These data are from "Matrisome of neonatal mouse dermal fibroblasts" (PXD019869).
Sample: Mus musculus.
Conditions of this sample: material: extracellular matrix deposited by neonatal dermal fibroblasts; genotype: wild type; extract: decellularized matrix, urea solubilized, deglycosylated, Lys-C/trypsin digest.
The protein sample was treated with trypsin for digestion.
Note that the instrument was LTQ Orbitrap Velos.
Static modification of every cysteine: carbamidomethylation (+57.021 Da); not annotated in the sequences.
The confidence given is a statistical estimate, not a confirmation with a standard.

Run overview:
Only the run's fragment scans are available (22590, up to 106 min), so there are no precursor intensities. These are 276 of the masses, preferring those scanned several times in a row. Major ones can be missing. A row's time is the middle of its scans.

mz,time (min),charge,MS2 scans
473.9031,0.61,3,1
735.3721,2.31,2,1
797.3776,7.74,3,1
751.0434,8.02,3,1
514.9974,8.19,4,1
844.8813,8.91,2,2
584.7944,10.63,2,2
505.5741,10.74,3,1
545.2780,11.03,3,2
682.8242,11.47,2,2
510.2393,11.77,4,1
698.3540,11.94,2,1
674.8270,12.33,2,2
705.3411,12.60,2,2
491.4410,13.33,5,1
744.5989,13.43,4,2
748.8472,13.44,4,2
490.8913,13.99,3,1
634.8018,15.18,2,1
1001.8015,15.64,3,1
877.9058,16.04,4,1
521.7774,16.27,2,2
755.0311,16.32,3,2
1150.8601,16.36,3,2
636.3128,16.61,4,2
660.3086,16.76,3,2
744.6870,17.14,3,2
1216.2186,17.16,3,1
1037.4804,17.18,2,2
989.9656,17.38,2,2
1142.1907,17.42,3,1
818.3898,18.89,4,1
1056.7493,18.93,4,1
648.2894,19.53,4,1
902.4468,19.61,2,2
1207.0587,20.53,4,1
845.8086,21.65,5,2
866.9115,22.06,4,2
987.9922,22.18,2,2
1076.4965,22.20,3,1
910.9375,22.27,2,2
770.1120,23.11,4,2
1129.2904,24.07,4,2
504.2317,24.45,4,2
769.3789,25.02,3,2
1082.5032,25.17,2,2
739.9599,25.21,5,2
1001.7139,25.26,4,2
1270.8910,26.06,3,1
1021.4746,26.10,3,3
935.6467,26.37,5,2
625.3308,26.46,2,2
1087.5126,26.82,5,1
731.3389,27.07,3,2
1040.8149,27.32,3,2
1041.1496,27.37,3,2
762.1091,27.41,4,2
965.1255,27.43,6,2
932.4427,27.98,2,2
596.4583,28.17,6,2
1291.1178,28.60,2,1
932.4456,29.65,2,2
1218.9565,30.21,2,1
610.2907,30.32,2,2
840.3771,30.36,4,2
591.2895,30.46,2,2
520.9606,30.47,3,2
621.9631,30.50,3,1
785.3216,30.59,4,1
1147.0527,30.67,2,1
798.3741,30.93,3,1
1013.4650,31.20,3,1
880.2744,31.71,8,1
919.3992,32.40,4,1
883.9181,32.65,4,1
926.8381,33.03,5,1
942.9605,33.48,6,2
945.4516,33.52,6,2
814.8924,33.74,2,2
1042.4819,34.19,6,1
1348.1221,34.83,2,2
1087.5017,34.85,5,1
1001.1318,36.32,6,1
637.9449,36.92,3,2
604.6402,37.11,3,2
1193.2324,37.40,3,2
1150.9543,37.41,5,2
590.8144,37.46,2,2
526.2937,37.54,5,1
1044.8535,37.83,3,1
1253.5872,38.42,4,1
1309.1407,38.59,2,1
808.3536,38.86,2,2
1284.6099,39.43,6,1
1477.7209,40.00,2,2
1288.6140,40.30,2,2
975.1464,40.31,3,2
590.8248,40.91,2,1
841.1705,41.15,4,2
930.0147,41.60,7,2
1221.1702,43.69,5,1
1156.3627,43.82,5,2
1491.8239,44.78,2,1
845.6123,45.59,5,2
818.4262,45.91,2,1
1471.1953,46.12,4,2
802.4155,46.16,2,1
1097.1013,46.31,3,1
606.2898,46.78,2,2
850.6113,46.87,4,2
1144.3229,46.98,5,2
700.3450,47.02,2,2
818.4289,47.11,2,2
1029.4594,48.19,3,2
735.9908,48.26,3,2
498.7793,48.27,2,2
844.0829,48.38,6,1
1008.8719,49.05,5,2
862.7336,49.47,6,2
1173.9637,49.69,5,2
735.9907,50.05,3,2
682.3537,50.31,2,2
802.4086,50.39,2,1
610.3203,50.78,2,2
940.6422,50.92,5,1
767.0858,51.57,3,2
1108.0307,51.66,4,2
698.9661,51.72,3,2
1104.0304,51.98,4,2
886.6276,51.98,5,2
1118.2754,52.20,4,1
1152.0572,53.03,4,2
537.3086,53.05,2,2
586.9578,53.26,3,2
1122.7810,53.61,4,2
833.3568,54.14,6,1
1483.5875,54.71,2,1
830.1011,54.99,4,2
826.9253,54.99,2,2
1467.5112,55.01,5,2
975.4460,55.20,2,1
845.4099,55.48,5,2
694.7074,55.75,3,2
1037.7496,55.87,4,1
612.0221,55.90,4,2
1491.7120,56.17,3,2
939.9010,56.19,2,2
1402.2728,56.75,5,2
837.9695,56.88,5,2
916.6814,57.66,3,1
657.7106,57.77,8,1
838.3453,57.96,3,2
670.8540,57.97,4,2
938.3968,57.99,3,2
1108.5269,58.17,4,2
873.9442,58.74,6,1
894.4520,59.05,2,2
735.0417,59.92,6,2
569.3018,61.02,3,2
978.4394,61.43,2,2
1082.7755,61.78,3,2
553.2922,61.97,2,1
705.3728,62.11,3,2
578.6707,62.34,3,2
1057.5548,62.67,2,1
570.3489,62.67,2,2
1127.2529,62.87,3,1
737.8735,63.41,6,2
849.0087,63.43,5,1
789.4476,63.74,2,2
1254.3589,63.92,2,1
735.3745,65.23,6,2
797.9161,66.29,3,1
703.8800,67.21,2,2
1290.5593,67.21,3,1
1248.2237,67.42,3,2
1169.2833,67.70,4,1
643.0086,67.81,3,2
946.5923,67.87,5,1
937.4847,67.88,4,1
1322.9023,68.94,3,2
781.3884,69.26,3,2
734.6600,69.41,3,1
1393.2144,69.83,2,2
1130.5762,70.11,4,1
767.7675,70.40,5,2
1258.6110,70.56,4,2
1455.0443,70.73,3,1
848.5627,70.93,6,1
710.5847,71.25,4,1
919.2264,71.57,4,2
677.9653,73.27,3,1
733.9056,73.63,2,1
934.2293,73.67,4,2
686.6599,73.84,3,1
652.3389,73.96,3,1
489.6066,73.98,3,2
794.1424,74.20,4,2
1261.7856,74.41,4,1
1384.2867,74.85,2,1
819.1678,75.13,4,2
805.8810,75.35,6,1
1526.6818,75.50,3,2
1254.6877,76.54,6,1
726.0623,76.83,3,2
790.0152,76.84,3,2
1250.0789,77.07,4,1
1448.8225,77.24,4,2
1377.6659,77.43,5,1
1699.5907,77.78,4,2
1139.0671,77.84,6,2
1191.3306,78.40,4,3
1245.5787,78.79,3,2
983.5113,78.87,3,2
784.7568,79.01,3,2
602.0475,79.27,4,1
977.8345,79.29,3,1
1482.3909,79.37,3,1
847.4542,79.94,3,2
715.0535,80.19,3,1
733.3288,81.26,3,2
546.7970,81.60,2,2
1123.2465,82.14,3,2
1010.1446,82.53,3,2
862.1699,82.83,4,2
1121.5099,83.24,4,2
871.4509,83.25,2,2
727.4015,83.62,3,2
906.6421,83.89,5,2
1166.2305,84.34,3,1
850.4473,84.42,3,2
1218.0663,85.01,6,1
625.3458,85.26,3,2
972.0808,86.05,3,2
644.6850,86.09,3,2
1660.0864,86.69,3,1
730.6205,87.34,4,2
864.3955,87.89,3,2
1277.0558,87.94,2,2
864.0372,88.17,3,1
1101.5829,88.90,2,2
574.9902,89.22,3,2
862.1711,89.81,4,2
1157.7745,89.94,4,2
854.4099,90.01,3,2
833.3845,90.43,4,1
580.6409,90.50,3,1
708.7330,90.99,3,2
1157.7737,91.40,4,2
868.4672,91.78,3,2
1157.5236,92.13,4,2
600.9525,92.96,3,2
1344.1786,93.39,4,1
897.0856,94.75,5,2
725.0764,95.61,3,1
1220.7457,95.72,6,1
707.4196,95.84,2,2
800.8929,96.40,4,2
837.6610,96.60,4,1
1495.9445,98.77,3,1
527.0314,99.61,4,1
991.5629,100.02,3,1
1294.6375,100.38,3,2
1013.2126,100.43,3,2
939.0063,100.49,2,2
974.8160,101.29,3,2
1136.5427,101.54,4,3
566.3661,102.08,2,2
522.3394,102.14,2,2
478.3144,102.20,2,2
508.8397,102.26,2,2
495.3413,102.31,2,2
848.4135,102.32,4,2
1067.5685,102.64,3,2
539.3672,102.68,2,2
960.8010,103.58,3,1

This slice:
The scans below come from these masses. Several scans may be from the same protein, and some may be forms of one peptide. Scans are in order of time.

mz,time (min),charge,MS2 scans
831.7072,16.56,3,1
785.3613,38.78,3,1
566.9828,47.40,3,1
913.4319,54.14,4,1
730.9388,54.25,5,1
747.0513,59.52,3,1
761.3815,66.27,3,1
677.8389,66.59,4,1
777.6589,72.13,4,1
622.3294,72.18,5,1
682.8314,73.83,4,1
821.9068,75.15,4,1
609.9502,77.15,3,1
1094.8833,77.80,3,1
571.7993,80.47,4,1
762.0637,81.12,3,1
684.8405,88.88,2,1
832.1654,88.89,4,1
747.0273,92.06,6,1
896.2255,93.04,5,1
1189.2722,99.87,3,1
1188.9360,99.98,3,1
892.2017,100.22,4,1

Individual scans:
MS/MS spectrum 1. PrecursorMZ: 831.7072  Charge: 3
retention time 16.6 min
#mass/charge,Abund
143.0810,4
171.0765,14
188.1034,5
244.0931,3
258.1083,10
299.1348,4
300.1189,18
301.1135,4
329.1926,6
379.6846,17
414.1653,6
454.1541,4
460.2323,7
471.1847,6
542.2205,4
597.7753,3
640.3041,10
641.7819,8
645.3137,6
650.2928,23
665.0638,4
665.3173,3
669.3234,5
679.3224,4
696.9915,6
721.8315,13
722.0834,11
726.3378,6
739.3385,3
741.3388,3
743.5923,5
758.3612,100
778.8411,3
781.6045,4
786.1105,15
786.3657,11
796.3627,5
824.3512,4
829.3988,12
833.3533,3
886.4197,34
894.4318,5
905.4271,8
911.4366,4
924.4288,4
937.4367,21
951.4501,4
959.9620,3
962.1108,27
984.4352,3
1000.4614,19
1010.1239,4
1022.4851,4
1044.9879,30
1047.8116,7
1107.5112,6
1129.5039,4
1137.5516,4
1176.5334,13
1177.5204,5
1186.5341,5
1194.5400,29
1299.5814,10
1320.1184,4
Interpretation: no reliable match

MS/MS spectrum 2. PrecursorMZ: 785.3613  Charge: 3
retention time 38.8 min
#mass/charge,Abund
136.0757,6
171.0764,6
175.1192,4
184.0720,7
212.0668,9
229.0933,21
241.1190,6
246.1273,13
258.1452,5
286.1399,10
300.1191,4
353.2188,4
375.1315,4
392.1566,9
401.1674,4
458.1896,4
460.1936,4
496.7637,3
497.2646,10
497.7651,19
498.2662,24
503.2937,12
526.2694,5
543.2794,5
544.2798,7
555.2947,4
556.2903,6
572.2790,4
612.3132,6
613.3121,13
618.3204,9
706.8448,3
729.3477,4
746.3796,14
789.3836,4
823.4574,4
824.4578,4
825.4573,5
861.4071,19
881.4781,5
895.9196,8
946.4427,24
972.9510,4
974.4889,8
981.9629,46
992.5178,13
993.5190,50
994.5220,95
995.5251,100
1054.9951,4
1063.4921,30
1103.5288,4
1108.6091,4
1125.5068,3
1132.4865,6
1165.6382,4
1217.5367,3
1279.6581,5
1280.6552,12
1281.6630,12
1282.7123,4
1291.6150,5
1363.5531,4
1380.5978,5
Interpretation: NNYATMRPDSTEIDQDTINR
Probability: 99%
Explained peaks:
  175.1192 y1 +R
  503.2937 y4 +TIN
  618.3204 y5 +D
  746.3796 y6 +Q
  861.4071 y7 +D
  974.4889 y8 +I
  1103.5288 y9 +E
  1291.6150 y11 +ST
  895.9196 y15²⁺
  946.4427 y16²⁺ +T
  981.9629 y17²⁺ +A
  1063.4921 y18²⁺ +Y
  229.0933 b2 +NN
  392.1566 b3 +Y
  729.3477 y6-NH3
  972.9510 y17-H2O²⁺
  212.0668 b2-NH3
  375.1315 b3-NH3
  1132.4865 b10-H2O
  1363.5531 b12-NH3
  300.1191 int(PDS)
  401.1674 int(PDST)
  136.0757 Y immonium

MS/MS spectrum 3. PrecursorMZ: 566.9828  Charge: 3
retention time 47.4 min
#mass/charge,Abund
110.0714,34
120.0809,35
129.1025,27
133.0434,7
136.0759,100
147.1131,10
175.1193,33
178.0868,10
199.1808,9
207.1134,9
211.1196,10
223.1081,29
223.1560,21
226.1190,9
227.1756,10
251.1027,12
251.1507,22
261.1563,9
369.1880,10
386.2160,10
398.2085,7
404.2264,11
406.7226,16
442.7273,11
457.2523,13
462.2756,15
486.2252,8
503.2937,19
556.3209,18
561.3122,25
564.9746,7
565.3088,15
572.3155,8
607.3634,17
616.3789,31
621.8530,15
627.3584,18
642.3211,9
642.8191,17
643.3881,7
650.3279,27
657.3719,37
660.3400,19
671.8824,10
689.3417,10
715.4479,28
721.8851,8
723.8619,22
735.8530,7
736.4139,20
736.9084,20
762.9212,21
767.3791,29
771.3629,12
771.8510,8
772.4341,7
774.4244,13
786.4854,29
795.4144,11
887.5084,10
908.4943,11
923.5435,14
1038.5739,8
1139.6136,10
Interpretation: AREEGIRLFAVAPNR
Probability: 99%
Explained peaks:
  175.1193 y1 +R
  386.2160 y3 +PN
  457.2523 y4 +A
  556.3209 y5 +V
  627.3584 y6 +A
  774.4244 y7 +F
  887.5084 y8 +L
  607.3634 y11²⁺ +GIR
  671.8824 y12²⁺ +E
  736.4139 y13²⁺ +E
  486.2252 b4
  406.7226 b7²⁺ +GIR
  572.3155 b10²⁺ +LFA
  621.8530 b11²⁺ +V
  657.3719 b12²⁺ +A
  762.9212 b14²⁺ +PN
  369.1880 y3-NH3
  211.1196 b2-NH3
  795.4144 b7-NH3
  398.2085 b7-NH3²⁺
  908.4943 b8-NH3
  561.3122 precursor-NH3³⁺
  120.0809 F immonium
Probable co-eluting peptide: YSFCTDHAVLVQTR (3+), giving b2 251.1027, y3 404.2264, y4 503.2937, y5 616.3789, y6 715.4479, y7 786.4854, y8 923.5435, y9 1038.5739, y10 1139.6136

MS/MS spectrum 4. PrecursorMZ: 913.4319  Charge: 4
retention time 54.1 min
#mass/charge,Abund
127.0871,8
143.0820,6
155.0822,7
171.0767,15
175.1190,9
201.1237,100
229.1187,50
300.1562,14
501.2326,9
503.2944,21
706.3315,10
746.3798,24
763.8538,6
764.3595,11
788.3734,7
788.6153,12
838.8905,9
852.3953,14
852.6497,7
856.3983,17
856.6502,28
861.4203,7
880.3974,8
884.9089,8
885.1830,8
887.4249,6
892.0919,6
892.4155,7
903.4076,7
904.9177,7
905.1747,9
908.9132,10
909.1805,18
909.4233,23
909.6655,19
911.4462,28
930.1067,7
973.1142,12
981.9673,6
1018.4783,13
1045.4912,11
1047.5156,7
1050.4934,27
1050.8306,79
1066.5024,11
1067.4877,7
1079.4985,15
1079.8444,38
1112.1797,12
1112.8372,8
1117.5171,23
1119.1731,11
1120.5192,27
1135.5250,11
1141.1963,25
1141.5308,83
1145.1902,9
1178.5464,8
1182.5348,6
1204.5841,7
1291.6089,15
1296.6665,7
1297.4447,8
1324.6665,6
Against scan 2, this peptide measures about 1296.64 Da heavier. Recurring here: scan 2's y1, y4, y6, y7, y11 and y17²⁺.
Interpretation: DIANSPHELYRN(deam)NYATMRPDSTEIDQDTINR
Probability: 50%
Other candidates: DIANSPHELYRNNYATMRPDSTEIDQDTINR picked at isotope +1 - 35%; something unlisted - 15%
Explained peaks under the best match:
  175.1190 y1 +R
  503.2944 y4 +TIN
  746.3798 y6 +QD
  861.4203 y7 +D
  1204.5841 y10 +TEI
  1291.6089 y11 +S
  981.9673 y17²⁺
  1120.5192 y19²⁺ +NY
  892.0919 y22³⁺ +YRN(deam)
  1018.4783 y25³⁺ +HEL
  1050.8306 y26³⁺ +P
  1079.8444 y27³⁺ +S
  1141.5308 y29³⁺ +AN
  856.3983 y29⁴⁺
  229.1187 b2 +DI
  300.1562 b3 +A
  501.2326 b5 +NS
  706.3315 b12²⁺
  880.3974 b15²⁺ +NYA
  201.1237 a2
  908.9132 precursor-H2O⁴⁺
  909.1805 precursor-NH3⁴⁺
  856.6502 y29⁴⁺ isotope
  909.4233 precursor-NH3⁴⁺ isotope

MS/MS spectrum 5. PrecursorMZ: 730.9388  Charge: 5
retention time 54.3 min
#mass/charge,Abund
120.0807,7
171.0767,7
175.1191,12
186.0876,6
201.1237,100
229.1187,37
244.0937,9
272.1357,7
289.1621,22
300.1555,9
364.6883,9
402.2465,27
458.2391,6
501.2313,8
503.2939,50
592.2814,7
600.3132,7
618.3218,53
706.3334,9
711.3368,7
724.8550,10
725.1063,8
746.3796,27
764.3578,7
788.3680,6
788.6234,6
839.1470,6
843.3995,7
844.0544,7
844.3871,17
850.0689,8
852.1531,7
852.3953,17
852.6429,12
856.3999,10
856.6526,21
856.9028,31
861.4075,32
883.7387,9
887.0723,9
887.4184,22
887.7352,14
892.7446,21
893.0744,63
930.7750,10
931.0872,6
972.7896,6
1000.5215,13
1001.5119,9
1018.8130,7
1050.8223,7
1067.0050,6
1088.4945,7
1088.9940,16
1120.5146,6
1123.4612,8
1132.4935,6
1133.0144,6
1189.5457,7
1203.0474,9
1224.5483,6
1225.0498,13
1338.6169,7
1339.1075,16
Against scan 2, this peptide measures about 1296.60 Da heavier. Recurring here: scan 2's y1, y4, y5, y6 and y7.
Interpretation: DIANSPHELYRN(deam)NYATMRPDSTEIDQDTINR
Probability: 70%
Other candidates: DIAN(deam)SPHELYRNNYATMRPDSTEIDQDTINR - 5%; something unlisted - 25%
Explained peaks under the best match:
  175.1191 y1 +R
  289.1621 y2 +N
  402.2465 y3 +I
  503.2939 y4 +T
  618.3218 y5 +D
  746.3796 y6 +Q
  861.4075 y7 +D
  1120.5146 y19²⁺
  972.7896 y24³⁺
  1050.8223 y26³⁺ +PH
  229.1187 b2 +DI
  300.1555 b3 +A
  501.2313 b5 +NS
  706.3334 b12²⁺
  1339.1075 b23²⁺
  893.0744 b23³⁺
  272.1357 y2-NH3
  600.3132 y5-H2O
  364.6883 y6-H2O²⁺
  843.3995 y7-H2O
  844.3871 y7-NH3
  201.1237 a2
  186.0876 int(AN)
  244.0937 int(DQ)

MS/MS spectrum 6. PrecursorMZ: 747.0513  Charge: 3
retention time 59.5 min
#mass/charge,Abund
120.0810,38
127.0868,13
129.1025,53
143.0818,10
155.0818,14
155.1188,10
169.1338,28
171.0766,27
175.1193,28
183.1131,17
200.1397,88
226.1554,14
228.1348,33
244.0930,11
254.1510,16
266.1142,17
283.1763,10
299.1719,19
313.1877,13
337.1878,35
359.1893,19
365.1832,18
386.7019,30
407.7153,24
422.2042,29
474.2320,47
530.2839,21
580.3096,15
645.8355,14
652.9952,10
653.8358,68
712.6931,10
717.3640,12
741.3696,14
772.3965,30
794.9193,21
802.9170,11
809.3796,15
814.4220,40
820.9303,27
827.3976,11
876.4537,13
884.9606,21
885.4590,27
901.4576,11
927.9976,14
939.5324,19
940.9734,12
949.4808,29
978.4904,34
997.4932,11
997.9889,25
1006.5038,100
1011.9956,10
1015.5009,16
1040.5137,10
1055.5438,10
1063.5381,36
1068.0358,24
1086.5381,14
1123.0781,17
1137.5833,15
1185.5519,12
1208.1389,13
Interpretation: NLNEQGLRDIANSPHELYR
Probability: 90%
Explained peaks:
  175.1193 y1 +R
  580.3096 y4 +ELY
  717.3640 y5 +H
  359.1893 y5²⁺
  814.4220 y6 +P
  407.7153 y6²⁺
  901.4576 y7 +S
  1015.5009 y8 +N
  1086.5381 y9 +A
  820.9303 y14²⁺
  884.9606 y15²⁺ +Q
  949.4808 y16²⁺ +E
  1006.5038 y17²⁺ +N
  228.1348 b2 +NL
  1040.5137 b9
  997.4932 y8-H2O
  876.4537 y15-NH3²⁺
  940.9734 y16-NH3²⁺
  997.9889 y17-NH3²⁺
  200.1397 a2
  741.3696 precursor-NH3³⁺
  299.1719 int(QGL)
  885.4590 y15²⁺ isotope

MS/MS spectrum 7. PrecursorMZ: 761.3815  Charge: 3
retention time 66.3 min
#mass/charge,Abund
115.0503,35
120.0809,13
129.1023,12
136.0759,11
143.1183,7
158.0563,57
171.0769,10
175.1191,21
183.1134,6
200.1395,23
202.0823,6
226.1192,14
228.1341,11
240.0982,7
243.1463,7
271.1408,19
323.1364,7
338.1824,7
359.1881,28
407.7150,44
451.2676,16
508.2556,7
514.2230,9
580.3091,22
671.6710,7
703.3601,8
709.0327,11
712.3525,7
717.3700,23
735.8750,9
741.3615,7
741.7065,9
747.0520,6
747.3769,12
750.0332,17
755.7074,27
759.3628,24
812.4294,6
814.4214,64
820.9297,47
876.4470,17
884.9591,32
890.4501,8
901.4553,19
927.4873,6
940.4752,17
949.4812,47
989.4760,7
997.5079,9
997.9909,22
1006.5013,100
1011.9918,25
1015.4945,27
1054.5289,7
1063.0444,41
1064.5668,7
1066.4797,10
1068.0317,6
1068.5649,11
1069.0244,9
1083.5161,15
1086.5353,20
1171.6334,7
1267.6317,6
Compared with scan 6, the neutral mass is about 42.99 Da heavier. The peaks in common include scan 6's y6²⁺, y7, y8, y9, y14²⁺, y15²⁺, y16²⁺ and y17²⁺. Shifted by that mass: that scan's b9 to 1083.5161.
Interpretation: (carb)-NLNEQGLRDIANSPHELYR
Probability: 90%
Explained peaks:
  175.1191 y1 +R
  338.1824 y2 +Y
  451.2676 y3 +L
  580.3091 y4 +E
  717.3700 y5 +H
  359.1881 y5²⁺
  814.4214 y6 +P
  407.7150 y6²⁺
  901.4553 y7 +S
  1015.4945 y8 +N
  508.2556 y8²⁺
  1086.5353 y9 +A
  735.8750 y12²⁺ +RDI
  820.9297 y14²⁺ +GL
  884.9591 y15²⁺ +Q
  949.4812 y16²⁺ +E
  1006.5013 y17²⁺ +N
  1063.0444 y18²⁺ +L
  709.0327 y18³⁺
  158.0563 b1 +(carb)-N
  271.1408 b2 +L
  514.2230 b4 +NE
  1083.5161 b9
  1267.6317 b11 +IA
  876.4470 y15-NH3²⁺
  940.4752 y16-H2O²⁺
  997.9909 y17-NH3²⁺
  243.1463 a2
  755.7074 precursor-NH3³⁺
  200.1395 int(LN-CO)
  202.0823 int(NS)
  228.1341 int(LN)
  136.0759 Y immonium

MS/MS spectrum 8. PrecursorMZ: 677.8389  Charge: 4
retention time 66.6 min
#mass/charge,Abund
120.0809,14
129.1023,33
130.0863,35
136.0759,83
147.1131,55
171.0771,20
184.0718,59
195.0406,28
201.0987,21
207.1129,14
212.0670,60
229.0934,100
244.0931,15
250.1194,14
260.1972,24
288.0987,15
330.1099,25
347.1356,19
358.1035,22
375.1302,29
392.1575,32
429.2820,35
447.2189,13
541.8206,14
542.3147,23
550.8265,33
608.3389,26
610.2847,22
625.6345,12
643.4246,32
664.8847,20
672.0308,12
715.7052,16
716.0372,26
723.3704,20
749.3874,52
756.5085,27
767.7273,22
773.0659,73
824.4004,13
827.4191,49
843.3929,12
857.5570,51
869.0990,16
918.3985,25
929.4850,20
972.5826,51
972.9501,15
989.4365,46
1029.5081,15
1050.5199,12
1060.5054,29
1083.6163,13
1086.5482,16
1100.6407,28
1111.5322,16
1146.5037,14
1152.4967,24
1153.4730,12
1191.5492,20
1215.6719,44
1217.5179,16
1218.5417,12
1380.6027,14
Against scan 2, this peptide measures about 354.26 Da heavier. Recurring here: scan 2's b2 and b3. Shifted by that mass: that scan's y4 to 857.5570 (y7 here), y5 to 972.5826 (y8 here), y6 to 1100.6407 (y9 here), y7 to 1215.6719 (y10 here).
Interpretation: NNYATMRPDSTEIDQDTINRIIK
Probability: 99%
Explained peaks:
  147.1131 y1 +K
  260.1972 y2 +I
  643.4246 y5 +NRI
  756.5085 y6 +I
  857.5570 y7 +T
  429.2820 y7²⁺
  972.5826 y8 +D
  1100.6407 y9 +Q
  550.8265 y9²⁺
  1215.6719 y10 +D
  608.3389 y10²⁺
  664.8847 y11²⁺ +I
  929.4850 y16²⁺
  672.0308 y17³⁺ +R
  715.7052 y18³⁺ +M
  749.3874 y19³⁺ +T
  773.0659 y20³⁺ +A
  827.4191 y21³⁺ +Y
  229.0934 b2 +NN
  392.1575 b3 +Y
  129.1023 y1-H2O
  130.0863 y1-NH3
  1083.6163 y9-NH3
  541.8206 y9-H2O²⁺
  542.3147 y9-NH3²⁺
  212.0670 b2-NH3
  375.1302 b3-NH3
  201.0987 a2
  244.0931 int(DQ)
  136.0759 Y immonium
  716.0372 y18³⁺ isotope

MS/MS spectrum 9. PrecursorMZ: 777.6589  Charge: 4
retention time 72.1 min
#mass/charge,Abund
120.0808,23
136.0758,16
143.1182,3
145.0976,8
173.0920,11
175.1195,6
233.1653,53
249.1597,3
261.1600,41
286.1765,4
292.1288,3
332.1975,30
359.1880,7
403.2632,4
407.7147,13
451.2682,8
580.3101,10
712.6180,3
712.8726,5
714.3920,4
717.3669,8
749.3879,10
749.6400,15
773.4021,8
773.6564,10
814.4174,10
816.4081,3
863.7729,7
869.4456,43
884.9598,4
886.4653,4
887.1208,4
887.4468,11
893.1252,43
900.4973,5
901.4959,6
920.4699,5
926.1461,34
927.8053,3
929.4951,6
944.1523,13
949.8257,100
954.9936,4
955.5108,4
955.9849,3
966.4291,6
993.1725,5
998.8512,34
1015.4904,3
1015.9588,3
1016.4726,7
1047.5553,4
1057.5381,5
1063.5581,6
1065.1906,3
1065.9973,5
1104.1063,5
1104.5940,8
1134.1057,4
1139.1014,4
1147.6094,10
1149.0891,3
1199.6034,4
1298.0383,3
Against scan 6, this peptide measures about 868.47 Da heavier. Shared peaks include that scan's y1, y4, y5, y5²⁺, y6, y6²⁺, y8 and y15²⁺.
Interpretation: LFAVAPNRNLNEQGLRDIANSPHELYR
Probability: 99%
Explained peaks:
  175.1195 y1 +R
  451.2682 y3 +LY
  580.3101 y4 +E
  717.3669 y5 +H
  359.1880 y5²⁺
  814.4174 y6 +P
  407.7147 y6²⁺
  1015.4904 y8 +NS
  884.9598 y15²⁺
  869.4456 y22³⁺
  893.1252 y23³⁺ +A
  926.1461 y24³⁺ +V
  949.8257 y25³⁺ +A
  712.6180 y25⁴⁺
  998.8512 y26³⁺ +F
  749.3879 y26⁴⁺
  261.1600 b2 +LF
  332.1975 b3 +A
  1147.6094 b21²⁺
  886.4653 b24³⁺ +PHE
  1139.1014 b21-NH3²⁺
  233.1653 a2
  773.4021 precursor-NH3⁴⁺
  120.0808 F immonium
  136.0758 Y immonium
  712.8726 y25⁴⁺ isotope
  749.6400 y26⁴⁺ isotope
  773.6564 precursor-NH3⁴⁺ isotope

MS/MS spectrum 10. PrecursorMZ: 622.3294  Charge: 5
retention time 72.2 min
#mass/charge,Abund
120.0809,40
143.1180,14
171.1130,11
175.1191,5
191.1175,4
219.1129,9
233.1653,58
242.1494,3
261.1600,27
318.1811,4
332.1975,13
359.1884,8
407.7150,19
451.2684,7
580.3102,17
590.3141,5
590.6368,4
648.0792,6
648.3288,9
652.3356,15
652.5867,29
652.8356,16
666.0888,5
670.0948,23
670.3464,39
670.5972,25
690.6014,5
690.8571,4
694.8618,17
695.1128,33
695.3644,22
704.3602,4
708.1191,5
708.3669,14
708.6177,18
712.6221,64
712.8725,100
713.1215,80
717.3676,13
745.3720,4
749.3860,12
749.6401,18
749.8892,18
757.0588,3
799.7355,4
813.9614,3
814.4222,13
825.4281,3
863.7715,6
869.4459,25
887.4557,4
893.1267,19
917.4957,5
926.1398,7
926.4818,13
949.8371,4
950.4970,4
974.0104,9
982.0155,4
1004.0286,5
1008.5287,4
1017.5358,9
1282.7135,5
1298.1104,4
The same neutral mass as scan 9, in a different charge state and at about the same time. Shared peaks include scan 9's y4, y5, y5²⁺, y6, y6²⁺, y22³⁺, y23³⁺ and y24³⁺.
Interpretation: LFAVAPNRNLNEQGLRDIANSPHELYR
Probability: 90%
Explained peaks:
  175.1191 y1 +R
  451.2684 y3 +LY
  580.3102 y4 +E
  717.3676 y5 +H
  359.1884 y5²⁺
  814.4222 y6 +P
  407.7150 y6²⁺
  590.3141 y15³⁺
  869.4459 y22³⁺
  893.1267 y23³⁺ +A
  926.1398 y24³⁺ +V
  261.1600 b2 +LF
  332.1975 b3 +A
  233.1653 a2
  242.1494 int(AVA)
  318.1811 int(FAV)
  120.0809 F immonium
  926.4818 y24³⁺ isotope

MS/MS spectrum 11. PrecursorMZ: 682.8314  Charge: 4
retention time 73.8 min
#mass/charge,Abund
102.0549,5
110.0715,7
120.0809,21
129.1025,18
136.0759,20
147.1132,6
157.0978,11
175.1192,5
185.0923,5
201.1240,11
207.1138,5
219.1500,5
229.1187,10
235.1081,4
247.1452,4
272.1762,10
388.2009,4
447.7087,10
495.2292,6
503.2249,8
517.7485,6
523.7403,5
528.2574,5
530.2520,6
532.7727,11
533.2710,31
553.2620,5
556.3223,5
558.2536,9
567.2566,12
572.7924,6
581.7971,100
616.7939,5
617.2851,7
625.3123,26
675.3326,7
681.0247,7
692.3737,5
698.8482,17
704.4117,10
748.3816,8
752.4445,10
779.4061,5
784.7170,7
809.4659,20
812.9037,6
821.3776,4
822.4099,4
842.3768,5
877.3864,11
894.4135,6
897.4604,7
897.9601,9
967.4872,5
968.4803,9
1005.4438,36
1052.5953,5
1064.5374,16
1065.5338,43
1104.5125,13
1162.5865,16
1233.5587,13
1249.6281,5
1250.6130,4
Interpretation: YGGLHFSDQVEVFSPPGSDRASFTK
Probability: 99%
Explained peaks:
  147.1132 y1 +K
  968.4803 y9
  1065.5338 y10 +P
  533.2710 y10²⁺
  1162.5865 y11 +P
  581.7971 y11²⁺
  388.2009 y11³⁺
  1249.6281 y12 +S
  625.3123 y12²⁺
  698.8482 y13²⁺ +F
  748.3816 y14²⁺ +V
  812.9037 y15²⁺ +E
  528.2574 b5
  675.3326 b6 +F
  877.3864 b8 +SD
  1005.4438 b9 +Q
  503.2249 b9²⁺
  1104.5125 b10 +V
  1233.5587 b11 +E
  617.2851 b11²⁺
  129.1025 y1-H2O
  692.3737 y6-NH3
  572.7924 y11-H2O²⁺
  616.7939 y12-NH3²⁺
  157.0978 int(SP-CO)
  185.0923 int(SP)
  201.1240 int(VE-CO)
  207.1138 int(FS-CO)
  219.1500 int(VF-CO)
  229.1187 int(VE)
  235.1081 int(FS)
  247.1452 int(VF)
  102.0549 E immonium
  110.0715 H immonium
  120.0809 F immonium
  136.0759 Y immonium

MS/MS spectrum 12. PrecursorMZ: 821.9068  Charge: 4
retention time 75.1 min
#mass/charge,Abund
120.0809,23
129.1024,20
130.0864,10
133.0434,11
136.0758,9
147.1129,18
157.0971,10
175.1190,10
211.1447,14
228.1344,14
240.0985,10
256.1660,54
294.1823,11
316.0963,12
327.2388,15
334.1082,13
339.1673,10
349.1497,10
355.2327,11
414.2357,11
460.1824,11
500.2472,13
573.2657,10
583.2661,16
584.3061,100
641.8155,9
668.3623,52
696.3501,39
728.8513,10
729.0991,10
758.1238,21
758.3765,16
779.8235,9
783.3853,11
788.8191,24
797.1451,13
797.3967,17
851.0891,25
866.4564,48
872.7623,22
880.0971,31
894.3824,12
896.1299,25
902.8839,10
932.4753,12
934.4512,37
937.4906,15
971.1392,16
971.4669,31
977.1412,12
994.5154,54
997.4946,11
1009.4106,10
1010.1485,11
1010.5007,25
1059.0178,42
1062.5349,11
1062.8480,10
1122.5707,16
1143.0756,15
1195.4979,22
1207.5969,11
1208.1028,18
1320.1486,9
Interpretation: VGVVQYSHEGTFEAIRLDDERVN(deam)SLSSFK picked at isotope +1
Probability: 85%
Other candidates: something unlisted - 15%
Explained peaks:
  147.1129 y1 +K
  294.1823 y2 +F
  668.3623 y6
  783.3853 y7 +N(deam)
  584.3061 y10²⁺ +ERV
  641.8155 y11²⁺ +D
  1143.0756 y20²⁺
  1207.5969 y21²⁺ +E
  851.0891 y22³⁺ +H
  880.0971 y23³⁺ +S
  934.4512 y24³⁺ +Y
  977.1412 y25³⁺ +Q
  1010.1485 y26³⁺ +V
  157.0971 b2 +VG
  256.1660 b3 +V
  355.2327 b4 +V
  500.2472 b9²⁺
  1059.0178 b19²⁺
  872.7623 b23³⁺
  997.4946 b27³⁺
  130.0864 y1-NH3
  129.1024 a2
  327.2388 a4
  228.1344 int(VQ)
  120.0809 F immonium
  136.0758 Y immonium
  1208.1028 y21²⁺ isotope

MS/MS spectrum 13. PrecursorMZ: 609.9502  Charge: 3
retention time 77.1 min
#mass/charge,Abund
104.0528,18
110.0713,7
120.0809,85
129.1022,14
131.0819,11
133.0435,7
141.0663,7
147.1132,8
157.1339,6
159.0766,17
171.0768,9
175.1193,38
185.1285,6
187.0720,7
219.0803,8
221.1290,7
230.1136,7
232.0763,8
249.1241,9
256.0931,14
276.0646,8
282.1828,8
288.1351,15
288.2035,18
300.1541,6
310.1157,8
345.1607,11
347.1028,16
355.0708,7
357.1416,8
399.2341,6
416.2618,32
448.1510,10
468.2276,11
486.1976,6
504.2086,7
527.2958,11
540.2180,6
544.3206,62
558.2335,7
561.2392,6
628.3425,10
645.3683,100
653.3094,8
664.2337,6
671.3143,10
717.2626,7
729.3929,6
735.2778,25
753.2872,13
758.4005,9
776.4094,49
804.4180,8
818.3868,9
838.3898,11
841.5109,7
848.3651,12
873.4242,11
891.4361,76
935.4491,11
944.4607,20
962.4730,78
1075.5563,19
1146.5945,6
Interpretation: GTFTDCALAN(deam)MTQQIR
Probability: 99%
Explained peaks:
  175.1193 y1 +R
  288.2035 y2 +I
  416.2618 y3 +Q
  544.3206 y4 +Q
  645.3683 y5 +T
  776.4094 y6 +M
  891.4361 y7 +N(deam)
  962.4730 y8 +A
  1075.5563 y9 +L
  1146.5945 y10 +A
  159.0766 b2 +GT
  753.2872 b7
  399.2341 y3-NH3
  527.2958 y4-NH3
  628.3425 y5-NH3
  758.4005 y6-H2O
  873.4242 y7-H2O
  944.4607 y8-H2O
  141.0663 b2-H2O
  288.1351 b3-H2O
  504.2086 b5-H2O
  664.2337 b6-H2O
  735.2778 b7-H2O
  848.3651 b8-H2O
  131.0819 a2
  157.1339 int(AL-CO)
  185.1285 int(AL)
  187.0720 int(AN(deam))
  221.1290 int(TF-CO)
  230.1136 int(TQ)
  232.0763 int(CA)
  249.1241 int(TF)
  276.0646 int(DC)
  300.1541 int(LAN(deam))
  345.1607 int(CAL)
  347.1028 int(DCA)
  448.1510 int(TDCA)
  104.0528 M immonium
  120.0809 F immonium
  133.0435 C(cam) immonium

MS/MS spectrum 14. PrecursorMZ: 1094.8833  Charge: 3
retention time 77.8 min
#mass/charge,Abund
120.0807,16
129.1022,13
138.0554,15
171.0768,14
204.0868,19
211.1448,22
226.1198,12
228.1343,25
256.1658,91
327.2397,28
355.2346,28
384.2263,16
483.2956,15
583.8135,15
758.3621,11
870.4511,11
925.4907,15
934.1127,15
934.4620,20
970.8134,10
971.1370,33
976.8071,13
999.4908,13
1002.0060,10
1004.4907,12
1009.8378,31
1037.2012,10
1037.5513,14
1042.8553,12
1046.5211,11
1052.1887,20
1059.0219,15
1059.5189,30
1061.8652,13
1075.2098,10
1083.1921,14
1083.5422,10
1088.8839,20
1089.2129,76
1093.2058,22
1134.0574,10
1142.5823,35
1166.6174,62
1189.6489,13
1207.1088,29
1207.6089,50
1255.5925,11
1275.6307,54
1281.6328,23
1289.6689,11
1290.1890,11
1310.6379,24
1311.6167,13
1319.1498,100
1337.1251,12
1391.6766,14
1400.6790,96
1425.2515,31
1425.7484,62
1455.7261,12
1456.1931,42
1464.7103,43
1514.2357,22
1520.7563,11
Interpretation: VGVVQYSHEGTFEAIRLDDERVNSLSSFK
Probability: 90%
Explained peaks:
  1166.6174 y10
  583.8135 y10²⁺
  1281.6328 y11 +D
  925.4907 y16²⁺
  1142.5823 y20²⁺
  1207.1088 y21²⁺ +E
  1275.6307 y22²⁺ +H
  1319.1498 y23²⁺ +S
  1400.6790 y24²⁺ +Y
  1464.7103 y25²⁺ +Q
  1514.2357 y26²⁺ +V
  1009.8378 y26³⁺
  1042.8553 y27³⁺ +V
  1061.8652 y28³⁺ +G
  256.1658 b3 +VGV
  355.2346 b4 +V
  483.2956 b5 +Q
  870.4511 b8 +YSH
  999.4908 b9 +E
  1059.0219 b19²⁺
  1134.0574 y20-NH3²⁺
  1310.6379 y23-NH3²⁺
  1391.6766 y24-H2O²⁺
  1456.1931 y25-NH3²⁺
  129.1022 a2
  327.2397 a4
  1088.8839 precursor-H2O³⁺
  1089.2129 precursor-NH3³⁺
  228.1343 int(VQ)
  384.2263 int(GVVQ)
  120.0807 F immonium
  1059.5189 b19²⁺ isotope
  1207.6089 y21²⁺ isotope

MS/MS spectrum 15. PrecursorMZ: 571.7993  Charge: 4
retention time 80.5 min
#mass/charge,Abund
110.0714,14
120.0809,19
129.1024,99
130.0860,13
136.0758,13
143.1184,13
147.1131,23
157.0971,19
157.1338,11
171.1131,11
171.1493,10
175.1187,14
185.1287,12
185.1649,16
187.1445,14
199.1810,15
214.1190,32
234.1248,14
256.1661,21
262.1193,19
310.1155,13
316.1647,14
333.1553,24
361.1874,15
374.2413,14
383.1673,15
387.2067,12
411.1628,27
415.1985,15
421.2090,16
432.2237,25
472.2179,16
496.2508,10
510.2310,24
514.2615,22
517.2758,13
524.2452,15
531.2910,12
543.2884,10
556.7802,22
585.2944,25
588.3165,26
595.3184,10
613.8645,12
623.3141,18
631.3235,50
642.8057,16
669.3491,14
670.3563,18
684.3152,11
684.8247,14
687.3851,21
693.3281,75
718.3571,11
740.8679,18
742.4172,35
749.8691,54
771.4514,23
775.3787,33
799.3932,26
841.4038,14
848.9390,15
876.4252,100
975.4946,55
Interpretation: GVVNFAVVITDGHVTGSPCGGIK
Probability: 99%
Explained peaks:
  147.1131 y1 +K
  374.2413 y4 +GGI
  631.3235 y6 +PC
  316.1647 y6²⁺
  718.3571 y7 +S
  775.3787 y8 +G
  876.4252 y9 +T
  975.4946 y10 +V
  556.7802 y11²⁺ +H
  585.2944 y12²⁺ +G
  642.8057 y13²⁺ +D
  693.3281 y14²⁺ +T
  749.8691 y15²⁺ +I
  848.9390 y17²⁺ +VV
  157.0971 b2 +GV
  256.1661 b3 +V
  517.2758 b5 +NF
  588.3165 b6 +A
  687.3851 b7 +V
  130.0860 y1-NH3
  740.8679 y15-H2O²⁺
  670.3563 b7-NH3
  129.1024 a2
  143.1184 int(AV-CO)
  171.1131 int(AV)
  214.1190 int(VN)
  234.1248 int(NF-CO)
  262.1193 int(NF)
  310.1155 int(DGH)
  333.1553 int(NFA)
  361.1874 int(VNF)
  411.1628 int(TDGH)
  432.2237 int(VNFA)
  110.0714 H immonium
  120.0809 F immonium

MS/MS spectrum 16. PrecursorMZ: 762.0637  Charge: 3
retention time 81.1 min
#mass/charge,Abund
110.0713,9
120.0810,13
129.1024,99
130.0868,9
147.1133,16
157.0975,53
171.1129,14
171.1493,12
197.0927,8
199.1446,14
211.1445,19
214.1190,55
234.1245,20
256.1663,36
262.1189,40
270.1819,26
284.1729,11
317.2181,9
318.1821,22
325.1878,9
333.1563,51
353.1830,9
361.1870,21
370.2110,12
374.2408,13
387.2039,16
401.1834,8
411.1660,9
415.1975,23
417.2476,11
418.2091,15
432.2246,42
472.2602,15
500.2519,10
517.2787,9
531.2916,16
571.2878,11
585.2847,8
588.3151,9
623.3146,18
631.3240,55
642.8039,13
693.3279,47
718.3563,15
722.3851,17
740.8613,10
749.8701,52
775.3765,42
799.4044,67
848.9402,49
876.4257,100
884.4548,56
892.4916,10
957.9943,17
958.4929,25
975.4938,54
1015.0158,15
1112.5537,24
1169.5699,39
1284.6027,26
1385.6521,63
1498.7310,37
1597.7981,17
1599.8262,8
Same neutral mass as scan 15, in a different charge state. Shared peaks include scan 15's y7, y8, y9, y10, y13²⁺, y14²⁺, y15²⁺ and y17²⁺.
Interpretation: GVVNFAVVITDGHVTGSPCGGIK
Probability: 99%
Explained peaks:
  147.1133 y1 +K
  317.2181 y3 +GI
  374.2408 y4 +G
  631.3240 y6 +PC
  718.3563 y7 +S
  775.3765 y8 +G
  876.4257 y9 +T
  975.4938 y10 +V
  1112.5537 y11 +H
  1169.5699 y12 +G
  1284.6027 y13 +D
  642.8039 y13²⁺
  1385.6521 y14 +T
  693.3279 y14²⁺
  1498.7310 y15 +I
  749.8701 y15²⁺
  1597.7981 y16 +V
  799.4044 y16²⁺
  848.9402 y17²⁺ +V
  884.4548 y18²⁺ +A
  957.9943 y19²⁺ +F
  1015.0158 y20²⁺ +N
  157.0975 b2 +GV
  256.1663 b3 +V
  370.2110 b4 +N
  517.2787 b5 +F
  588.3151 b6 +A
  130.0868 y1-NH3
  740.8613 y15-H2O²⁺
  353.1830 b4-NH3
  500.2519 b5-NH3
  571.2878 b6-NH3
  129.1024 a2
  171.1129 int(AV)
  171.1493 int(VV-CO)
  199.1446 int(VV)
  214.1190 int(VN)
  234.1245 int(NF-CO)
  262.1189 int(NF)
  270.1819 int(AVV)
  318.1821 int(FAV)
  333.1563 int(NFA)
  361.1870 int(VNF)
  411.1660 int(TDGH)
  417.2476 int(FAVV)
  432.2246 int(VNFA)
  110.0713 H immonium
  120.0810 F immonium
  958.4929 y19²⁺ isotope

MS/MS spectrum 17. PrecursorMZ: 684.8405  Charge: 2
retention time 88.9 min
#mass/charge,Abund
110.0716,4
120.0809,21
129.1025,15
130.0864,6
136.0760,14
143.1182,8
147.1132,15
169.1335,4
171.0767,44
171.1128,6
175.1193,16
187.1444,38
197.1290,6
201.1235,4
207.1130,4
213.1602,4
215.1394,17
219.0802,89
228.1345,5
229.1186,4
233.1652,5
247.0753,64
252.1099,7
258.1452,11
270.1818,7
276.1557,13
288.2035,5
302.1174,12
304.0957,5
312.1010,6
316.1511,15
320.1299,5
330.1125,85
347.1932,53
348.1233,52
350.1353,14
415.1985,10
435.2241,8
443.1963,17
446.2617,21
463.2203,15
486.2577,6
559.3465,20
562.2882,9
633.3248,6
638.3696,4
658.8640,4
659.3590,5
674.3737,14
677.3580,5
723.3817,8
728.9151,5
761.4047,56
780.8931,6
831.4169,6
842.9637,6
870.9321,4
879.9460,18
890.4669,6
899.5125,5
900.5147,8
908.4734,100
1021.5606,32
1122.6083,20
Interpretation: N(deam)MTLFSDLVAEK
Probability: 99%
Explained peaks:
  147.1132 y1 +K
  276.1557 y2 +E
  347.1932 y3 +A
  446.2617 y4 +V
  559.3465 y5 +L
  674.3737 y6 +D
  761.4047 y7 +S
  908.4734 y8 +F
  1021.5606 y9 +L
  1122.6083 y10 +T
  247.0753 b2 +N(deam)M
  348.1233 b3 +T
  129.1025 y1-H2O
  130.0864 y1-NH3
  258.1452 y2-H2O
  890.4669 y8-H2O
  330.1125 b3-H2O
  443.1963 b4-H2O
  219.0802 a2
  320.1299 a3
  143.1182 int(VA-CO)
  171.1128 int(VA)
  187.1444 int(TL-CO)
  197.1290 int(TL-H2O)
  201.1235 int(DL-CO)
  213.1602 int(LV)
  215.1394 int(TL)
  229.1186 int(DL)
  316.1511 int(SDL)
  350.1353 int(FSD)
  463.2203 int(LFSD)
  120.0809 F immonium

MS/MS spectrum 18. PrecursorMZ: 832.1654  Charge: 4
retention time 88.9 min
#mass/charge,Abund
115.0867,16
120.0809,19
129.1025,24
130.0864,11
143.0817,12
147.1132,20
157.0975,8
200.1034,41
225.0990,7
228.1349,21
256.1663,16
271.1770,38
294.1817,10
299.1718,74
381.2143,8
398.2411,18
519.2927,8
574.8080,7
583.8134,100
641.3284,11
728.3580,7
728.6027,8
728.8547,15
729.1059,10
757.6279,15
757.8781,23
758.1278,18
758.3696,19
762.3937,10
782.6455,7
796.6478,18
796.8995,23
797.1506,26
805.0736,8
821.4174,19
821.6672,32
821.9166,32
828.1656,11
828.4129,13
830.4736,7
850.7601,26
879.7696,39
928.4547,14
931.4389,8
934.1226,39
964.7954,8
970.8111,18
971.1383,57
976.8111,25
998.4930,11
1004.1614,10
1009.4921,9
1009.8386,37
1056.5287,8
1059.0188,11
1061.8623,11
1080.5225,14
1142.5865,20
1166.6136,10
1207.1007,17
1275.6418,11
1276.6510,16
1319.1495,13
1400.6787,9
Relative to scan 14, this peptide measures about 43.00 Da heavier. The peaks in common include that scan's y10²⁺, y20²⁺, y21²⁺, y22²⁺, y23²⁺, y24²⁺, y26³⁺ and y28³⁺. Shifted by that mass, divided by the ion's charge: that scan's b3 to 299.1718, b4 to 398.2411, b19²⁺ to 1080.5225.
Interpretation: (carb)-VGVVQYSHEGTFEAIRLDDERVNSLSSFK
Probability: 85%
Other candidates: something unlisted - 15%
Explained peaks:
  147.1132 y1 +K
  294.1817 y2 +F
  381.2143 y3 +S
  519.2927 y9²⁺
  1166.6136 y10 +E
  583.8134 y10²⁺
  641.3284 y11²⁺ +D
  1142.5865 y20²⁺
  1207.1007 y21²⁺ +E
  805.0736 y21³⁺
  1275.6418 y22²⁺ +H
  850.7601 y22³⁺
  1319.1495 y23²⁺ +S
  879.7696 y23³⁺
  1400.6787 y24²⁺ +Y
  934.1226 y24³⁺
  976.8111 y25³⁺ +Q
  1009.8386 y26³⁺ +V
  757.6279 y26⁴⁺
  1061.8623 y28³⁺ +GV
  796.6478 y28⁴⁺
  143.0817 b1 +(carb)-V
  200.1034 b2 +G
  299.1718 b3 +V
  398.2411 b4 +V
  1080.5225 b19²⁺
  129.1025 y1-H2O
  130.0864 y1-NH3
  574.8080 y10-H2O²⁺
  115.0867 a1
  271.1770 a3
  157.0975 int(GV)
  225.0990 int(SH)
  228.1349 int(VQ)
  256.1663 int(GVV)
  120.0809 F immonium
  757.8781 y26⁴⁺ isotope
  758.1278 y26⁴⁺ 2nd isotope
  796.8995 y28⁴⁺ isotope
  797.1506 y28⁴⁺ 2nd isotope

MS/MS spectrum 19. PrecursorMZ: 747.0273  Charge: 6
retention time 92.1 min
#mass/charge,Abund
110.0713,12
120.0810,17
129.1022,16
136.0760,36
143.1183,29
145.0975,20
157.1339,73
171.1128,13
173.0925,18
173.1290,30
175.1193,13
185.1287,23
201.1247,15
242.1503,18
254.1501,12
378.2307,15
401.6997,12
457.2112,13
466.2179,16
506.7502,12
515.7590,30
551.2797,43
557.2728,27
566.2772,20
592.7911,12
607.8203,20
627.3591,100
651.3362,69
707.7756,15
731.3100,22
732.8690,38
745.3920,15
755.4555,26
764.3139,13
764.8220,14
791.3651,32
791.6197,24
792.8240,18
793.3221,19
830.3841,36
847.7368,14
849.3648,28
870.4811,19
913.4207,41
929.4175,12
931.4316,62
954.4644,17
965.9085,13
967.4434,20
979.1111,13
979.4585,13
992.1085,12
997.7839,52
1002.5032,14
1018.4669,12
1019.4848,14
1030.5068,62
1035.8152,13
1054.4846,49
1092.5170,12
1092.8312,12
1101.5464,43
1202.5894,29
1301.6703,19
Interpretation: ALCDRDVTVTAIGIGDMFHETHESENLYSIACDKPQQVR picked at isotope +1
Probability: 75%
Other candidates: ALCDRDVTVTAIGIGDMFHETHESEN(deam)LYSIACDKPQQVR - 15%; something unlisted - 10%
Explained peaks under the best match:
  175.1193 y1 +R
  627.3591 y5
  755.4555 y6 +K
  378.2307 y6²⁺
  870.4811 y7 +D
  1101.5464 y9 +AC
  551.2797 y9²⁺
  607.8203 y10²⁺ +I
  1301.6703 y11 +S
  651.3362 y11²⁺
  732.8690 y12²⁺ +Y
  954.4644 y16²⁺
  847.7368 y21³⁺
  997.7839 y25³⁺
  1054.4846 y27³⁺ +GI
  185.1287 b2 +AL
  731.3100 b6
  830.3841 b7 +V
  931.4316 b8 +T
  466.2179 b8²⁺
  1030.5068 b9 +V
  515.7590 b9²⁺
  566.2772 b10²⁺ +T
  1202.5894 b11 +A
  913.4207 b8-H2O
  457.2112 b8-H2O²⁺
  506.7502 b9-H2O²⁺
  557.2728 b10-H2O²⁺
  592.7911 b11-H2O²⁺
  1092.5170 b20-H2O²⁺
  157.1339 a2
  1002.5032 a9
  143.1183 int(IG-CO)
  145.0975 int(TA-CO)
  171.1128 int(IG)
  173.0925 int(TA)
  173.1290 int(VT-CO)
  201.1247 int(VT)
  242.1503 int(AIG)
  110.0713 H immonium
  120.0810 F immonium
  136.0760 Y immonium

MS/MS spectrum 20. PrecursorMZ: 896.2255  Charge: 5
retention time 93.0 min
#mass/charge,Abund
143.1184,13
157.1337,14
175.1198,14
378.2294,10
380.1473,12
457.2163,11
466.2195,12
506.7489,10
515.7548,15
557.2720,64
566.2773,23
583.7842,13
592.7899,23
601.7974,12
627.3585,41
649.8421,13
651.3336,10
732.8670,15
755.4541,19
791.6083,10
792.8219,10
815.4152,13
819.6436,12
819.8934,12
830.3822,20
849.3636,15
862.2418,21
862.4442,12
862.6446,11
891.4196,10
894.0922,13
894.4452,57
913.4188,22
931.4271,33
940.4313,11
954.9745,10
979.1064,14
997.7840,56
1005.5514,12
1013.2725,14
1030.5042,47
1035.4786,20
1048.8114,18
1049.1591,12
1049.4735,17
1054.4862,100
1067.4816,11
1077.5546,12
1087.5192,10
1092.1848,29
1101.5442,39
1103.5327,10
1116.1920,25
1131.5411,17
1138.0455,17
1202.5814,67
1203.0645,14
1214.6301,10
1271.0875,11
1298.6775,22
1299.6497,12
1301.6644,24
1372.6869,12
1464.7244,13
Interpretation: ALCDRDVTVTAIGIGDMFHETHESENLYSIACDKPQQVR picked at isotope +1
Probability: 85%
Other candidates: something unlisted - 15%
Explained peaks:
  175.1198 y1 +R
  627.3585 y5
  755.4541 y6 +K
  378.2294 y6²⁺
  1101.5442 y9 +ACD
  1214.6301 y10 +I
  1301.6644 y11 +S
  651.3336 y11²⁺
  1464.7244 y12 +Y
  732.8670 y12²⁺
  1087.5192 y18²⁺
  1138.0455 y19²⁺ +T
  1271.0875 y21²⁺ +HE
  940.4313 y23³⁺ +MF
  997.7840 y25³⁺ +GD
  1035.4786 y26³⁺ +I
  1054.4862 y27³⁺ +G
  1092.1848 y28³⁺ +I
  830.3822 b7
  931.4271 b8 +T
  466.2195 b8²⁺
  1030.5042 b9 +V
  515.7548 b9²⁺
  1131.5411 b10 +T
  566.2773 b10²⁺
  1202.5814 b11 +A
  601.7974 b11²⁺
  1372.6869 b13 +IG
  913.4188 b8-H2O
  457.2163 b8-H2O²⁺
  506.7489 b9-H2O²⁺
  557.2720 b10-H2O²⁺
  592.7899 b11-H2O²⁺
  157.1337 a2

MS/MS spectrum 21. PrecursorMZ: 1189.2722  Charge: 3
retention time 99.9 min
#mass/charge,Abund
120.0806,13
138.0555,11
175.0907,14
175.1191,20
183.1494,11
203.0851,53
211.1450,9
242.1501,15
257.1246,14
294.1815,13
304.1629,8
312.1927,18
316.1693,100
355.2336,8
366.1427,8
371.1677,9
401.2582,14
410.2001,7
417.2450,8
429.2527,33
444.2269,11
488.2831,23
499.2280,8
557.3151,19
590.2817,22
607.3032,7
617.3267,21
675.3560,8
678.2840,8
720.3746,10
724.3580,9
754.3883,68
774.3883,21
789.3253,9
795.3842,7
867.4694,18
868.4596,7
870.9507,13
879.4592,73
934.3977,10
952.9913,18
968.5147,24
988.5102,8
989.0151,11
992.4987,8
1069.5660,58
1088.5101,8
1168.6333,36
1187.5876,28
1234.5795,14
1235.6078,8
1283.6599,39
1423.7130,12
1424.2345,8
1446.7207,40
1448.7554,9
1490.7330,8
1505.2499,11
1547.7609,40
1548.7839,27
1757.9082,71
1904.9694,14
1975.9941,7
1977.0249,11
Interpretation: MALLQYGSQNQQQVAFPLTYN(deam)VTTIHEALER picked at isotope +1
Probability: 70%
Other candidates: MALLQYGSQNQQQ(deam)VAFPLTYN(deam)VTTIHEALER - 5%; MALLQYGSQNQQ(deam)QVAFPLTYN(deam)VTTIHEALER - 5%; something unlisted - 20%
Explained peaks under the best match:
  175.1191 y1 +R
  304.1629 y2 +E
  417.2450 y3 +L
  488.2831 y4 +A
  617.3267 y5 +E
  754.3883 y6 +H
  867.4694 y7 +I
  968.5147 y8 +T
  1069.5660 y9 +T
  1168.6333 y10 +V
  1283.6599 y11 +N(deam)
  1446.7207 y12 +Y
  1547.7609 y13 +T
  774.3883 y13²⁺
  1757.9082 y15 +PL
  879.4592 y15²⁺
  952.9913 y16²⁺ +F
  988.5102 y17²⁺ +A
  203.0851 b2 +MA
  316.1693 b3 +L
  429.2527 b4 +L
  557.3151 b5 +Q
  720.3746 b6 +Y
  1234.5795 b11
  870.9507 y15-NH3²⁺
  1088.5101 b10-H2O
  175.0907 a2
  401.2582 a4
  183.1494 int(PL-CO)
  211.1450 int(PL)
  242.1501 int(LQ)
  257.1246 int(QQ)
  294.1815 int(PLT-H2O)
  312.1927 int(PLT)
  355.2336 int(LLQ)
  371.1677 int(QNQ)
  499.2280 int(QNQQ)
  590.2817 int(PLTYN(deam))
  120.0806 F immonium
  989.0151 y17²⁺ isotope

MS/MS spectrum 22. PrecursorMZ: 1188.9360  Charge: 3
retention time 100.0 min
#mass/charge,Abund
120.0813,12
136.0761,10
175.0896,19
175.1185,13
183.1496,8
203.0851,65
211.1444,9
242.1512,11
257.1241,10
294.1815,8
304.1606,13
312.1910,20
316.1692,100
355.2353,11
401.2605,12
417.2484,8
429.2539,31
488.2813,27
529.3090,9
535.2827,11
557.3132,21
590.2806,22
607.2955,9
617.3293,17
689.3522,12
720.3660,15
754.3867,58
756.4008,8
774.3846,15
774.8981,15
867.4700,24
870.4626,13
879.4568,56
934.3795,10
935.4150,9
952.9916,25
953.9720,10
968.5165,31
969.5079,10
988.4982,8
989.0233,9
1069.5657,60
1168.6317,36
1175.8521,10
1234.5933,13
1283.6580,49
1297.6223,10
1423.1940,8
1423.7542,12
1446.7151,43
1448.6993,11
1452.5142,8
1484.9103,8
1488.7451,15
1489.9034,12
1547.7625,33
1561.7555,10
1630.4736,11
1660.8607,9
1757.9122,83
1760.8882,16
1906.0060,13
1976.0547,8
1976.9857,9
Interpretation: MALLQYGSQNQQQVAFPLTYN(deam)VTTIHEALER
Probability: 99%
Explained peaks:
  175.1185 y1 +R
  304.1606 y2 +E
  417.2484 y3 +L
  488.2813 y4 +A
  617.3293 y5 +E
  754.3867 y6 +H
  867.4700 y7 +I
  968.5165 y8 +T
  1069.5657 y9 +T
  535.2827 y9²⁺
  1168.6317 y10 +V
  1283.6580 y11 +N(deam)
  1446.7151 y12 +Y
  1547.7625 y13 +T
  774.3846 y13²⁺
  1660.8607 y14 +L
  1757.9122 y15 +P
  879.4568 y15²⁺
  952.9916 y16²⁺ +F
  988.4982 y17²⁺ +A
  1423.1940 y25²⁺
  203.0851 b2 +MA
  316.1692 b3 +L
  429.2539 b4 +L
  557.3132 b5 +Q
  720.3660 b6 +Y
  1234.5933 b11
  870.4626 y15-H2O²⁺
  175.0896 a2
  401.2605 a4
  183.1496 int(PL-CO)
  211.1444 int(PL)
  242.1512 int(LQ)
  257.1241 int(QQ)
  294.1815 int(PLT-H2O)
  312.1910 int(PLT)
  355.2353 int(LLQ)
  590.2806 int(PLTYN(deam))
  689.3522 int(PLTYN(deam)V)
  120.0813 F immonium
  136.0761 Y immonium

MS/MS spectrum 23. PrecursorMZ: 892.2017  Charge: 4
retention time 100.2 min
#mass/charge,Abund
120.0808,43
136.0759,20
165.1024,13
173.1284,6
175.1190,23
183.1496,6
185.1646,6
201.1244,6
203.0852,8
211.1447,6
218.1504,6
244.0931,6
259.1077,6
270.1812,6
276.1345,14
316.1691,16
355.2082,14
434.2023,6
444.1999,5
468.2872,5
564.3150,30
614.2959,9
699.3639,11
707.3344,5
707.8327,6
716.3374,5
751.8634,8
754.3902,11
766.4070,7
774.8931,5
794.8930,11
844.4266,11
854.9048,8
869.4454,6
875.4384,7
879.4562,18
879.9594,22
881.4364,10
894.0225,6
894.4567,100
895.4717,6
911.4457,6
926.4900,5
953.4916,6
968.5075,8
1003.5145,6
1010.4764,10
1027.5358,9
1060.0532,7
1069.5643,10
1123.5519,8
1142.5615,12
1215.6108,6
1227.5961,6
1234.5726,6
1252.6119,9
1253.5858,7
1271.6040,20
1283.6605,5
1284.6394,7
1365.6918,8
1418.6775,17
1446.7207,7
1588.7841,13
Interpretation: MALLQYGSQNQQQVAFPLTYN(deam)VTTIHEALER picked at isotope +1
Probability: 80%
Other candidates: something unlisted - 20%
Explained peaks:
  175.1190 y1 +R
  754.3902 y6
  968.5075 y8 +TI
  1069.5643 y9 +T
  1283.6605 y11 +N(deam)V
  1446.7207 y12 +Y
  879.4562 y15²⁺ +PLT
  203.0852 b2 +MA
  316.1691 b3 +L
  120.0808 F immonium
  136.0759 Y immonium
  879.9594 y15²⁺ isotope

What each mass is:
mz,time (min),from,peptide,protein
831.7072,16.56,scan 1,unknown,-
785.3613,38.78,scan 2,NNYATMRPDSTEIDQDTINR,Col6a2
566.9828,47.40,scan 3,AREEGIRLFAVAPNR,Col6a2
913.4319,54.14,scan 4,DIANSPHELYRN(deam)NYATMRPDSTEIDQDTINR (uncertain),Col6a2
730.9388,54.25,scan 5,DIANSPHELYRN(deam)NYATMRPDSTEIDQDTINR (uncertain),"Col6a2, if the peptide is right"
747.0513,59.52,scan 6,NLNEQGLRDIANSPHELYR,Col6a2
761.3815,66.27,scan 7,(carb)-NLNEQGLRDIANSPHELYR,Col6a2
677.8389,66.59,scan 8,NNYATMRPDSTEIDQDTINRIIK,Col6a2
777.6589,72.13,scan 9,LFAVAPNRNLNEQGLRDIANSPHELYR,Col6a2
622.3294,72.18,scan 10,LFAVAPNRNLNEQGLRDIANSPHELYR,Col6a2
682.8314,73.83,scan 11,YGGLHFSDQVEVFSPPGSDRASFTK,Col6a2
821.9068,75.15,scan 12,VGVVQYSHEGTFEAIRLDDERVN(deam)SLSSFK picked at isotope +1,Col6a2
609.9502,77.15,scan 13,GTFTDCALAN(deam)MTQQIR,Col6a2
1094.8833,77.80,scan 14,VGVVQYSHEGTFEAIRLDDERVNSLSSFK,Col6a2
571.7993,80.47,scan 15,GVVNFAVVITDGHVTGSPCGGIK,Col6a2
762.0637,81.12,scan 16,GVVNFAVVITDGHVTGSPCGGIK,Col6a2
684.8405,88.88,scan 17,N(deam)MTLFSDLVAEK,Col6a2
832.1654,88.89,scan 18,(carb)-VGVVQYSHEGTFEAIRLDDERVNSLSSFK,Col6a2
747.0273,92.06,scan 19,ALCDRDVTVTAIGIGDMFHETHESENLYSIACDKPQQVR picked at isotope +1 (uncertain),Col6a2
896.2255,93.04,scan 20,ALCDRDVTVTAIGIGDMFHETHESENLYSIACDKPQQVR picked at isotope +1,Col6a2
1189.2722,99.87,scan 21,MALLQYGSQNQQQVAFPLTYN(deam)VTTIHEALER picked at isotope +1 (modification uncertain),Col6a2
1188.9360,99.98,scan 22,MALLQYGSQNQQQVAFPLTYN(deam)VTTIHEALER,Col6a2
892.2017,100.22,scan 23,MALLQYGSQNQQQVAFPLTYN(deam)VTTIHEALER picked at isotope +1 (uncertain),"Col6a2, if the peptide is right"

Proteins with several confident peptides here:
- Scans 2, 3, 4, 6, 7, 8, 9, 10, 11, 12, 13, 14, 15, 16, 17, 18, 19, 20, 21 and 22: 13 peptides of Collagen alpha-2(VI) chain (Col6a2, Q02788). These scans cover residues 111-135, 146-161, 167-189, 195-251, 675-703, 761-811 and 892-922 of its 1034 residues. Scans 5 and 23 may belong here too.